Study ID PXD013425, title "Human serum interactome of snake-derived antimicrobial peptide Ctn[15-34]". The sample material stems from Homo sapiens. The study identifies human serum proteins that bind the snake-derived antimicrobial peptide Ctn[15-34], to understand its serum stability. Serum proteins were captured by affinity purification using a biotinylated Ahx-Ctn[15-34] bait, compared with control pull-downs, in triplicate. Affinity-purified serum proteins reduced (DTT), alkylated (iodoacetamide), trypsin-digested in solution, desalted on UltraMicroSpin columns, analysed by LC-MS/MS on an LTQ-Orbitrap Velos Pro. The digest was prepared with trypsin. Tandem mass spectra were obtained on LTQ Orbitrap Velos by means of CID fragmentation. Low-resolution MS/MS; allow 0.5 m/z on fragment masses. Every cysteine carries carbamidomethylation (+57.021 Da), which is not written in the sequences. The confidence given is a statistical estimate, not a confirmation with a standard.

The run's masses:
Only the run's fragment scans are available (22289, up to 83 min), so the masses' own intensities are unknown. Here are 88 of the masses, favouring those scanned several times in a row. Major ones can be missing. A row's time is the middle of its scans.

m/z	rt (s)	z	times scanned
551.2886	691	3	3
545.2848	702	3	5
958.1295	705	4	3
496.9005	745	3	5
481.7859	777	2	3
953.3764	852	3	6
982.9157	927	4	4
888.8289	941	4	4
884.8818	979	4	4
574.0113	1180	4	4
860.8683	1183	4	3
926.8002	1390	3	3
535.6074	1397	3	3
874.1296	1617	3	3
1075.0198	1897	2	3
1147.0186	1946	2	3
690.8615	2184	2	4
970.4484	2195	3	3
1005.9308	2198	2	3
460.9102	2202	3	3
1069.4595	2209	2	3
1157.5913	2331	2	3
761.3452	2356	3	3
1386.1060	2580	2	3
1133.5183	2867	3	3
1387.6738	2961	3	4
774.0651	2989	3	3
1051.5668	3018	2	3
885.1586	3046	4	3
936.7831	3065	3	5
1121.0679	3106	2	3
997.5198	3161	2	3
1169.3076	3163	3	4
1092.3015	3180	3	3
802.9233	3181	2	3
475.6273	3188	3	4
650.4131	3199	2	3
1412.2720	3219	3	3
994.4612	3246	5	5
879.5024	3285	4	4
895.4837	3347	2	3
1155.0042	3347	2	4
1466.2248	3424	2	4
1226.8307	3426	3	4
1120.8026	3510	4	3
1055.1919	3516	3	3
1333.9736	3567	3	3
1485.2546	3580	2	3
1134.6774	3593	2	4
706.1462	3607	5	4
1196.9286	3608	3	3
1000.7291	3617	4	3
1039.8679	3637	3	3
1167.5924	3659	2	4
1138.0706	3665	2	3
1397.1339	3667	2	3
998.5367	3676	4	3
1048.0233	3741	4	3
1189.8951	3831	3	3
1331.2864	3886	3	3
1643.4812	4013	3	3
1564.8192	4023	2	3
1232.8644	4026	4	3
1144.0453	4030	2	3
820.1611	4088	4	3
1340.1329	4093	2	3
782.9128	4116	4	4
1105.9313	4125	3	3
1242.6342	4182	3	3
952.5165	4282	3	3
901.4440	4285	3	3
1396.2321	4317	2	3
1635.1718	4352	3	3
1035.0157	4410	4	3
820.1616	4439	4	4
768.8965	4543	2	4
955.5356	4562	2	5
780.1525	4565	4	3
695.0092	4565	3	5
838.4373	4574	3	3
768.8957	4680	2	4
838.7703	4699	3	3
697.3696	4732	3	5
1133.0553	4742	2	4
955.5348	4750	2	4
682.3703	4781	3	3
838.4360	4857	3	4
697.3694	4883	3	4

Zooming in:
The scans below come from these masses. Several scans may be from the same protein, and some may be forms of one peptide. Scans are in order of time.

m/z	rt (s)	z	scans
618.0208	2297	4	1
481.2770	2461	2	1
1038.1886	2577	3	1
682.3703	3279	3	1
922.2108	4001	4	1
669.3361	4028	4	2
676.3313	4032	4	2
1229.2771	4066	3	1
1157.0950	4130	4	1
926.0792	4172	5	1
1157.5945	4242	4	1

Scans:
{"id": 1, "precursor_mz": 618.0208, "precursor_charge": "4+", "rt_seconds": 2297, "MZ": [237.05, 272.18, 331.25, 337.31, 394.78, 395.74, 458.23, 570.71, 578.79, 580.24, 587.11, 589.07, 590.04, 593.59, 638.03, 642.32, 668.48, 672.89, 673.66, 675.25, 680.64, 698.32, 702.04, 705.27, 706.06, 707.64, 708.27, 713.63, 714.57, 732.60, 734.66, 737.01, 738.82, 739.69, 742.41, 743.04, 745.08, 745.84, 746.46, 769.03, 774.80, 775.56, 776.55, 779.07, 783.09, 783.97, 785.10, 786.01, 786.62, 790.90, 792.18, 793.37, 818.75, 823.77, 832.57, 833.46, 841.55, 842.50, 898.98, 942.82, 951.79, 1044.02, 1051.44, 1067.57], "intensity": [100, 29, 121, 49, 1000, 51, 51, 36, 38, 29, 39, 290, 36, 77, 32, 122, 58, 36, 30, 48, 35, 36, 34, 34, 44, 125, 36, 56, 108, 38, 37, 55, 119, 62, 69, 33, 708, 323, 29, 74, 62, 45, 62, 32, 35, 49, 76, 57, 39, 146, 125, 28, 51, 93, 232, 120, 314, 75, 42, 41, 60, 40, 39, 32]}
Best match: not identified

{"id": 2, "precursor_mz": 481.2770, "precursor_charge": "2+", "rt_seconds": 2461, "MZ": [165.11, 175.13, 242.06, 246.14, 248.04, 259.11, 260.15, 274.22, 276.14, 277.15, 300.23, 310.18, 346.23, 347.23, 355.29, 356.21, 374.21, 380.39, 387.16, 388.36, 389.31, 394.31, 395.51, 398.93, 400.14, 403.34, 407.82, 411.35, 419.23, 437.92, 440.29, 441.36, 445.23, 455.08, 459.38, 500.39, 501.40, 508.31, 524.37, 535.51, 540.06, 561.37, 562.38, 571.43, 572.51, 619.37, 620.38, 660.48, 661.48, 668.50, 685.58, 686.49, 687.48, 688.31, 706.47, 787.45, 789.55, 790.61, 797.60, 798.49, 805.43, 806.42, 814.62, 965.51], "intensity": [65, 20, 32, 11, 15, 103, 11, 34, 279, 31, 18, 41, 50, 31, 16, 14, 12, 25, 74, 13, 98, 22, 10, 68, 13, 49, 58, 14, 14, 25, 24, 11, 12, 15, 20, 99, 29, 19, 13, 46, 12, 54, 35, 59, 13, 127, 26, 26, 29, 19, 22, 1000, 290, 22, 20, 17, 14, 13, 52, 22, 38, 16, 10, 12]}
Best match: FQN[+0.9840]ALLVR (confidence 90%)
Annotation:
m/z 175.13: y1
m/z 259.11: b2-NH3
m/z 274.22: y2
m/z 276.14: b2
m/z 387.16: y3
m/z 407.82: y7++
m/z 500.39: y4
m/z 501.40: y4 iso1
m/z 571.43: y5
m/z 572.51: y5 iso1
m/z 660.48: a6
m/z 686.49: y6
m/z 687.48: y6 iso1

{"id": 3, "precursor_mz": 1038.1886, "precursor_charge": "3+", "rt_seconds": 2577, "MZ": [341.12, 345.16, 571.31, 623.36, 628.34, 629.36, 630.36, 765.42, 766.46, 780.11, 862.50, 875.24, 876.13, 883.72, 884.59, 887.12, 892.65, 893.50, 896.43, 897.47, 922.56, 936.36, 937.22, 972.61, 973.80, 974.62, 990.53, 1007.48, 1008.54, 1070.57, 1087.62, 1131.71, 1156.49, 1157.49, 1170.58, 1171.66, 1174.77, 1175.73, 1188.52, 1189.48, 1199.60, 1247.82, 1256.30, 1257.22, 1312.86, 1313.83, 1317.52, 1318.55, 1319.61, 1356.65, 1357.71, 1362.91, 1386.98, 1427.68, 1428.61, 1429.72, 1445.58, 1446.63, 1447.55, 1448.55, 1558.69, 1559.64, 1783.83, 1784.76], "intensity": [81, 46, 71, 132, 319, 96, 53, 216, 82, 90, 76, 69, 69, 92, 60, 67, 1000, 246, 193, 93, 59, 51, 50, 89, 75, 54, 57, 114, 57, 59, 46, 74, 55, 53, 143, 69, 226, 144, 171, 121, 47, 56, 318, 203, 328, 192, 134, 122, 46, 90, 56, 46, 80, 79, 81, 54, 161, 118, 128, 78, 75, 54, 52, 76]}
Best match: SSQSVLYSSNNKNYLAWYQQKPGQPPK (confidence 90%)
Annotation:
m/z 341.12: y3
m/z 623.36: y6
m/z 765.42: b7
m/z 766.46: b7 iso1
m/z 862.50: y8-NH3
m/z 990.53: y9-NH3
m/z 1007.48: y9
m/z 1008.54: y9 iso1
m/z 1087.62: y18++
m/z 1170.58: y10
m/z 1171.66: y10 iso1
m/z 1174.77: y20++
m/z 1256.30: y21++
m/z 1312.86: y22++
m/z 1356.65: y11
m/z 1357.71: y11 iso1
m/z 1427.68: y12
m/z 1428.61: y12 iso1

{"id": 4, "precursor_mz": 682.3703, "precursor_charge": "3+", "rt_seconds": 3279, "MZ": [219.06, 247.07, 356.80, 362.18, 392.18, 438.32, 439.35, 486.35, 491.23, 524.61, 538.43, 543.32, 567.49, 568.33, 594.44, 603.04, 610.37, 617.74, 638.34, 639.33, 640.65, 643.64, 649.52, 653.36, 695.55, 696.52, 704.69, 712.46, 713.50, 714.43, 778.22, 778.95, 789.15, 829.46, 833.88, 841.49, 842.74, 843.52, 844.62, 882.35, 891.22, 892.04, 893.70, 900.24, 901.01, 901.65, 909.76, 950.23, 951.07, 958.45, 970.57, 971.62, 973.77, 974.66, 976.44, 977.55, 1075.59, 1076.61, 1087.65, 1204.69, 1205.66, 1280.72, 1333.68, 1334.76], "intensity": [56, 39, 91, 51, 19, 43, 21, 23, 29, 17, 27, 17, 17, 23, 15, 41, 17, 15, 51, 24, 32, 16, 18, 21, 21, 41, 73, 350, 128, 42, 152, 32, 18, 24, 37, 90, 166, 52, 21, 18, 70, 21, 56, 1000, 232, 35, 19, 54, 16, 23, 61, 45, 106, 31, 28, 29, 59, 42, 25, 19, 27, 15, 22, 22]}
Best match: VFDEFKPLVEEPQNLIK (confidence 99%)
Annotation:
m/z 247.07: b2
m/z 356.80: y6++
m/z 362.18: b3
m/z 491.23: b4
m/z 538.43: b9++
m/z 603.04: b10++
m/z 638.34: b5
m/z 639.33: b5 iso1
m/z 712.46: y6
m/z 713.50: y6 iso1
m/z 778.22: y13++
m/z 841.49: y7
m/z 842.74: y14++
m/z 893.70: b15++
m/z 900.24: y15++
m/z 950.23: b16++
m/z 970.57: y8
m/z 971.62: y8 iso1
m/z 973.77: y16++
m/z 976.44: b8
m/z 1075.59: b9
m/z 1076.61: b9 iso1
m/z 1204.69: b10
m/z 1333.68: b11
m/z 1334.76: b11 iso1

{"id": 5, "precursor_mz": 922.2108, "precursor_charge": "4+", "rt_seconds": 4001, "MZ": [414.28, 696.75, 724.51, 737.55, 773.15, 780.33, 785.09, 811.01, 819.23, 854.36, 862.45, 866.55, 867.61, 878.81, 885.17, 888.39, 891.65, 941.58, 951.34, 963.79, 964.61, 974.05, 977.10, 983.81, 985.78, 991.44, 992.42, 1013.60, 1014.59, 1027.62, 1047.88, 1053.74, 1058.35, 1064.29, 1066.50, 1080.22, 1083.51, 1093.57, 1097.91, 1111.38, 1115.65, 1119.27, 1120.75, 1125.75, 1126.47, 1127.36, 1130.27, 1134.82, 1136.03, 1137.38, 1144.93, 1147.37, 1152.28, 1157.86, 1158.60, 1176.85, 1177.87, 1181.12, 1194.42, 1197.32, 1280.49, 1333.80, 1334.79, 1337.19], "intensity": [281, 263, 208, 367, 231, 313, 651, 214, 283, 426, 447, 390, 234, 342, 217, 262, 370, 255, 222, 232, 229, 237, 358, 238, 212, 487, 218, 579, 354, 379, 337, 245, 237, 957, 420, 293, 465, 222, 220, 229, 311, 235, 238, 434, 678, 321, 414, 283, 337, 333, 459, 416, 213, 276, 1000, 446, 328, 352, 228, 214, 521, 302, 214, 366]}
Best match: VFDEFKPLVEEPQN[+0.9840]LIKQNCELFEQLGEYK picked at isotope +1 (confidence 25%) or VFDEFKPLVEEPQ[+0.9840]NLIKQN[+0.9840]CELFEQLGEYK (confidence 15%) or VFDEFKPLVEEPQN[+0.9840]LIKQN[+0.9840]CELFEQLGEYK (confidence 10%) or VFDEFKPLVEEPQ[+0.9840]NLIKQ[+0.9840]NCELFEQLGEYK (confidence 5%) or anything else (confidence 45%)
Annotation, assuming the first:
m/z 737.55: y6
m/z 785.09: y19+++
m/z 811.01: b20+++
m/z 866.55: y7
m/z 867.61: y7 iso1
m/z 885.17: b15-H2O++
m/z 891.65: b22+++
m/z 974.05: y24+++
m/z 983.81: b24+++
m/z 1013.60: y8
m/z 1064.29: y17++
m/z 1119.27: y18-H2O++
m/z 1136.03: b19++
m/z 1147.37: y28+++
m/z 1176.85: y19++
m/z 1280.49: b21++
m/z 1333.80: b11
m/z 1334.79: b11 iso1

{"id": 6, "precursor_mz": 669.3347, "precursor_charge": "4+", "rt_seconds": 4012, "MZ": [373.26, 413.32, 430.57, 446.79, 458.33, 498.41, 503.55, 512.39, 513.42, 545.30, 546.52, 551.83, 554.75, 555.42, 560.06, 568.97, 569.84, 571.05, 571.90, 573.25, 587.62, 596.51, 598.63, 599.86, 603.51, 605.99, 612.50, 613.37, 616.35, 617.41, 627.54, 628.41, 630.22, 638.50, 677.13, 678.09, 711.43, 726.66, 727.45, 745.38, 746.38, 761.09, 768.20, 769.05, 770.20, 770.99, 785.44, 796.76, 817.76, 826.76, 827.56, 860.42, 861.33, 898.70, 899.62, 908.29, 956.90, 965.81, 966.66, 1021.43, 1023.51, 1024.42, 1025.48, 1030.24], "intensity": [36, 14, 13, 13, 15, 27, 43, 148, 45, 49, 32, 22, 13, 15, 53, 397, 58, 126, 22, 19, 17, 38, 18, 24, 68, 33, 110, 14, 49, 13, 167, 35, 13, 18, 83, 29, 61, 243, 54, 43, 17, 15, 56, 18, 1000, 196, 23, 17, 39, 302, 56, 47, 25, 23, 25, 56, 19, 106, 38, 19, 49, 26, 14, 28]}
Best match: RMPCAEDYLSVVLNQLCVLHEK (confidence 99%)
Annotation:
m/z 373.26: b6++
m/z 512.39: b8++
m/z 545.30: b4
m/z 568.97: b9++
m/z 571.05: y9++
m/z 612.50: b10++
m/z 616.35: b5
m/z 617.41: b5 iso1
m/z 627.54: y10++
m/z 677.13: y11++
m/z 711.43: b12++
m/z 726.66: y12++
m/z 745.38: b6
m/z 746.38: b6 iso1
m/z 770.20: y13++
m/z 785.44: y6
m/z 826.76: y14++
m/z 860.42: b7
m/z 861.33: b7 iso1
m/z 908.29: y15++
m/z 965.81: y16++
m/z 1023.51: b8
m/z 1024.42: b8 iso1
m/z 1030.24: y17++

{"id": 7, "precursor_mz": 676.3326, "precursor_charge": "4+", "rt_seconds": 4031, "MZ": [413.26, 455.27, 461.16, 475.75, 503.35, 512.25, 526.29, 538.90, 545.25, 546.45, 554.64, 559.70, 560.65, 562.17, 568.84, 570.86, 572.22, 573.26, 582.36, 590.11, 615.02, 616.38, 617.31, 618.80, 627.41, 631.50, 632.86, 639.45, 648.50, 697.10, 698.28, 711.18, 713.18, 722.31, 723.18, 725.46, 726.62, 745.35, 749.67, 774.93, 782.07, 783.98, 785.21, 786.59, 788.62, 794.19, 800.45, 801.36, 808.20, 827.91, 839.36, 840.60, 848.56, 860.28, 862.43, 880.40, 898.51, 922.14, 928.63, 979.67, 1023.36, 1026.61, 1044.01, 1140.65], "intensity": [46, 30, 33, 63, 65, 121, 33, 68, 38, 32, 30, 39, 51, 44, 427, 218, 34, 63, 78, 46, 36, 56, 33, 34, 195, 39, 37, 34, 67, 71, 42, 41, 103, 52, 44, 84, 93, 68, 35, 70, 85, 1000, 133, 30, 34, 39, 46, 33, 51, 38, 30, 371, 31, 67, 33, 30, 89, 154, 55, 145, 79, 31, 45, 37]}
Against scan 6, the neutral mass is about 27.99 Da heavier. Shared peaks include scan 6's b6, b7, b8, b8++, b9++, y9++, y10++ and y12++. Shifted by that mass, divided by the ion's charge: that scan's b12++ to 725.46, y13++ to 783.98, y14++ to 840.60, y15++ to 922.14, y16++ to 979.67.
Best match: RMPCAEDYLS[+27.9949]VVLNQLCVLHEK (confidence 90%)
Annotation:
m/z 413.26: y3
m/z 512.25: b8++
m/z 526.29: y4
m/z 545.25: b4
m/z 568.84: b9++
m/z 570.86: y9++
m/z 616.38: b5
m/z 627.41: y10++
m/z 725.46: b12++
m/z 726.62: y12++
m/z 745.35: b6
m/z 782.07: b13++
m/z 783.98: y13++
m/z 840.60: y14++
m/z 860.28: b7
m/z 898.51: y7
m/z 922.14: y15++
m/z 979.67: y16++
m/z 1023.36: b8
m/z 1026.61: y8
m/z 1044.01: y17++
m/z 1140.65: y9

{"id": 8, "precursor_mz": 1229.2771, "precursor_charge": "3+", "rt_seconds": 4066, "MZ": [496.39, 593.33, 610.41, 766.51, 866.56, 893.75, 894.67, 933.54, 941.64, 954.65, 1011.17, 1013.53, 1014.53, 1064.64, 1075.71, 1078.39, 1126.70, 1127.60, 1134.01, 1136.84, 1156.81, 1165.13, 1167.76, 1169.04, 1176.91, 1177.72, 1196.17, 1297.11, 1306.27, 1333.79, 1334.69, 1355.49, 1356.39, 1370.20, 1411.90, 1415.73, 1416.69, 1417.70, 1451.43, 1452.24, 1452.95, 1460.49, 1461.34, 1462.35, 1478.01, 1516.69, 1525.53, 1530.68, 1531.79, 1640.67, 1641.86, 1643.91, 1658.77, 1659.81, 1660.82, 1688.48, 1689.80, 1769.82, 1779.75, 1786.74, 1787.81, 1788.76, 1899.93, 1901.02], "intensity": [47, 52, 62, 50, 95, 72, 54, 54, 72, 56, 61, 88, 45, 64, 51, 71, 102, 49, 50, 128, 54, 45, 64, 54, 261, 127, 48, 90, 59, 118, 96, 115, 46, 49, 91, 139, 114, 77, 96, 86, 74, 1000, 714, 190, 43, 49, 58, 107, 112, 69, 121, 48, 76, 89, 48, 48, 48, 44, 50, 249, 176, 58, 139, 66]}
Best match: VFDEFKPLVEEPQNLIKQN[+0.9840]CELFEQLGEYK picked at isotope +1 (confidence 40%) or VFDEFKPLVEEPQN[+0.9840]LIKQN[+0.9840]CELFEQLGEYK (confidence 25%) or VFDEFKPLVEEPQ[+0.9840]NLIKQN[+0.9840]CELFEQLGEYK (confidence 10%) or anything else (confidence 25%)
Annotation, assuming the first:
m/z 496.39: y4
m/z 610.41: a5
m/z 766.51: b6
m/z 866.56: y7
m/z 893.75: b15++
m/z 1013.53: y8
m/z 1014.53: y8 iso1
m/z 1075.71: b9
m/z 1078.39: b18++
m/z 1126.70: y9
m/z 1127.60: y9 iso1
m/z 1167.76: y19-H2O++
m/z 1176.91: y19++
m/z 1196.17: y29+++
m/z 1297.11: y21-H2O++ or y21-NH3++
m/z 1333.79: b11
m/z 1334.69: b11 iso1
m/z 1355.49: y22++
m/z 1411.90: y23++
m/z 1415.73: y11
m/z 1416.69: y11 iso1
m/z 1451.43: y24-H2O++
m/z 1460.49: y24++
m/z 1530.68: y12
m/z 1531.79: y12 iso1
m/z 1641.86: y13-NH3
m/z 1658.77: y13
m/z 1659.81: y13 iso1
m/z 1688.48: b28++
m/z 1786.74: y14
m/z 1787.81: y14 iso1
m/z 1899.93: y15
m/z 1901.02: y15 iso1

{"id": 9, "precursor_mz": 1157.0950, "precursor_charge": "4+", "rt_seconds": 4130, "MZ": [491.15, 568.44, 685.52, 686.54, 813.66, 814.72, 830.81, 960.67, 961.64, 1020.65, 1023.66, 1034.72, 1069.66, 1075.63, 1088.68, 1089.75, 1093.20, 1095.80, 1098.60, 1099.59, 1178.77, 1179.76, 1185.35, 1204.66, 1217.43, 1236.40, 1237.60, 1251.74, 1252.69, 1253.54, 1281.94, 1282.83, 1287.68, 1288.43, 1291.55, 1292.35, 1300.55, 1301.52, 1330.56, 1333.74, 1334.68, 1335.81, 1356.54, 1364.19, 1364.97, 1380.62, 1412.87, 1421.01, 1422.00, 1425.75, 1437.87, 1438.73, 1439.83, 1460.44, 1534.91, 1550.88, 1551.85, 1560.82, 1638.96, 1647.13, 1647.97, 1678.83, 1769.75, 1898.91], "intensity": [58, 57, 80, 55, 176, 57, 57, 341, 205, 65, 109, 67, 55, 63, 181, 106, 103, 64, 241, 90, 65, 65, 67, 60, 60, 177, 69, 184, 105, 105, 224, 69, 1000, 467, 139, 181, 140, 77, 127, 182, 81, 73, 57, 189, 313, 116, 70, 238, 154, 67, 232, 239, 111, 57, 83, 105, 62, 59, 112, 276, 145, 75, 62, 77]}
Relative to scan 4, this peptide measures about 2580.26 Da heavier. Shared peaks include that scan's b4, b9, b10 and b11. Moved by the same mass, divided by the ion's charge: that scan's y6++ to 1647.13 (y27++ here).
Best match: VFDEFKPLVEEPQNLIKQNCELFEQLGEYKFQNALLVR (confidence 99%)
Annotation:
m/z 491.15: b4
m/z 685.52: y6
m/z 813.66: y7
m/z 814.72: y7 iso1
m/z 960.67: y8
m/z 961.64: y8 iso1
m/z 1023.66: y25+++
m/z 1034.72: y17++
m/z 1075.63: b9
m/z 1088.68: y9
m/z 1089.75: y9 iso1
m/z 1098.60: y27+++
m/z 1204.66: b10
m/z 1236.40: y20++
m/z 1251.74: y10
m/z 1252.69: y10 iso1
m/z 1287.68: y32+++
m/z 1300.55: y21++
m/z 1333.74: b11
m/z 1334.68: b11 iso1
m/z 1364.19: y22++
m/z 1412.87: b12-H2O
m/z 1421.01: y23++
m/z 1437.87: y12
m/z 1438.73: y12 iso1
m/z 1460.44: y36+++
m/z 1550.88: y13
m/z 1551.85: y13 iso1
m/z 1647.13: y27++
m/z 1898.91: b16

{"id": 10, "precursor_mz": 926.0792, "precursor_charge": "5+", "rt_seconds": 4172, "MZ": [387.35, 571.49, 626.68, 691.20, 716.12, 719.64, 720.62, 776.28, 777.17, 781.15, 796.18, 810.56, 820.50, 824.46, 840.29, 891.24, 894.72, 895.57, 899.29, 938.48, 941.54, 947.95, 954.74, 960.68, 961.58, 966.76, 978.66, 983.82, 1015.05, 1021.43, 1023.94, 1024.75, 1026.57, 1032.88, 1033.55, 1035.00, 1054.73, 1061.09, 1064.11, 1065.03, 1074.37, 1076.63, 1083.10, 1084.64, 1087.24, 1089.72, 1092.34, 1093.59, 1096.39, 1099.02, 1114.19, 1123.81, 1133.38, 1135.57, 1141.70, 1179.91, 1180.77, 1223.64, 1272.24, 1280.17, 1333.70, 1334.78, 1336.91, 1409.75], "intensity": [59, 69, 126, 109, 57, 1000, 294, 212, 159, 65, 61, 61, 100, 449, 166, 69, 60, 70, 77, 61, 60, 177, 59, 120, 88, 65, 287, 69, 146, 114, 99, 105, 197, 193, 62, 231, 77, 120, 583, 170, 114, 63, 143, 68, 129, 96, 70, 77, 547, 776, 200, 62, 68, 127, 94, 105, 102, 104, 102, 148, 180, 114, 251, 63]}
Relative to scan 9, the neutral mass is about 1.01 Da heavier. Shared peaks include scan 9's b11, y17++ and y27+++.
Best match: VFDEFKPLVEEPQNLIKQNCELFEQLGEYKFQN[+0.9840]ALLVR (confidence 55%) or VFDEFKPLVEEPQNLIKQNCELFEQLGEYKFQ[+0.9840]NALLVR (confidence 25%) or anything else (confidence 20%)
Annotation, assuming the first:
m/z 387.35: y3
m/z 571.49: y5
m/z 716.12: b12++
m/z 947.95: y23+++
m/z 978.66: y16++
m/z 1035.00: y17++
m/z 1089.72: y9
m/z 1099.02: y27+++
m/z 1141.70: y28+++
m/z 1179.91: y19++ or b29+++
m/z 1333.70: b11
m/z 1334.78: b11 iso1
m/z 1409.75: b23++

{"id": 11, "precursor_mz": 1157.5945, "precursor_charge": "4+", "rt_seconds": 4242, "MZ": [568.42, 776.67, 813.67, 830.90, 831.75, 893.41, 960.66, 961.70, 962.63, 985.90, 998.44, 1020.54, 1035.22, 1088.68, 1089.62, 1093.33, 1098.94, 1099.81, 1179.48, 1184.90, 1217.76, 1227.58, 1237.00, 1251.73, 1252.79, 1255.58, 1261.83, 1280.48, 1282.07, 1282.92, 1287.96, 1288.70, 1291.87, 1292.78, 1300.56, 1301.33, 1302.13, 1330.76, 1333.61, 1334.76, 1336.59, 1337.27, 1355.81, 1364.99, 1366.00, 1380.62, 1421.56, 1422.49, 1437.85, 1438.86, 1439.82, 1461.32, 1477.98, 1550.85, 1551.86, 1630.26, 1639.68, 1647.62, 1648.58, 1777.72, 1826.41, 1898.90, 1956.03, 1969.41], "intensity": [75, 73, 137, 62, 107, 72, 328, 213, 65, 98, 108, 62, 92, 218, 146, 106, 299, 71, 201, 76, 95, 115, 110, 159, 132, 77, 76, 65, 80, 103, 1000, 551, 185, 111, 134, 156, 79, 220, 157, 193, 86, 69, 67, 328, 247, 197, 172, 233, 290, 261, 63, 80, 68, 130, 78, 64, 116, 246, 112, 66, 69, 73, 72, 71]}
Best match: VFDEFKPLVEEPQNLIKQN[+0.9840]CELFEQ[+0.9840]LGEYKFQNALLVR (confidence 30%) or VFDEFKPLVEEPQNLIKQN[+0.9840]CELFEQLGEYKFQN[+0.9840]ALLVR (confidence 25%) or VFDEFKPLVEEPQNLIKQN[+0.9840]CELFEQLGEYKFQ[+0.9840]NALLVR (confidence 15%) or VFDEFKPLVEEPQNLIKQNCELFEQ[+0.9840]LGEYKFQNALLVR picked at isotope +1 (confidence 10%) or anything else (confidence 20%)
Annotation, assuming the first:
m/z 813.67: y7
m/z 893.41: b15++
m/z 960.66: y8
m/z 961.70: y8 iso1
m/z 985.90: y24+++
m/z 1035.22: y17++
m/z 1088.68: y9
m/z 1089.62: y9 iso1
m/z 1098.94: y27+++
m/z 1237.00: y20++
m/z 1251.73: y10
m/z 1252.79: y10 iso1
m/z 1280.48: b21++
m/z 1287.96: y32+++
m/z 1301.33: y21++
m/z 1330.76: y33+++
m/z 1333.61: b11
m/z 1336.59: b22++
m/z 1364.99: y22++
m/z 1380.62: y11
m/z 1421.56: y23++
m/z 1437.85: y12
m/z 1438.86: y12 iso1
m/z 1461.32: y36+++
m/z 1550.85: y13
m/z 1551.86: y13 iso1
m/z 1647.62: y27++
m/z 1826.41: y30++
m/z 1956.03: y16

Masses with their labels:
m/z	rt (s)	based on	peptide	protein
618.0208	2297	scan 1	not assigned	-
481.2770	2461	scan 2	FQN[+0.9840]ALLVR	ALB
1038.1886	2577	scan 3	SSQSVLYSSNNKNYLAWYQQKPGQPPK	IGKV4-1
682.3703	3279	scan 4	VFDEFKPLVEEPQNLIK	ALB
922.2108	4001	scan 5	VFDEFKPLVEEPQN[+0.9840]LIKQNCELFEQLGEYK picked at isotope +1 (only a guess)	ALB, if the peptide is right
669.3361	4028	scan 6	RMPCAEDYLSVVLNQLCVLHEK	ALB
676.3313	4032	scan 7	RMPCAEDYLS[+27.9949]VVLNQLCVLHEK	ALB
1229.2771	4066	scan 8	VFDEFKPLVEEPQNLIKQN[+0.9840]CELFEQLGEYK picked at isotope +1 (only a guess)	ALB, if the peptide is right
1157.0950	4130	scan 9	VFDEFKPLVEEPQNLIKQNCELFEQLGEYKFQNALLVR	ALB
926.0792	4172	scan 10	VFDEFKPLVEEPQNLIKQNCELFEQLGEYKFQN[+0.9840]ALLVR (uncertain)	ALB, if the peptide is right
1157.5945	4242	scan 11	VFDEFKPLVEEPQNLIKQN[+0.9840]CELFEQ[+0.9840]LGEYKFQNALLVR (only a guess)	ALB, if the peptide is right

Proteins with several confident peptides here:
- Scans 2, 4, 6, 7 and 9: 4 peptides of Albumin (ALB, P02768). These scans cover residues 397-434 and 469-490 of its 609 residues. Scans 5, 8, 10 and 11 may belong here too.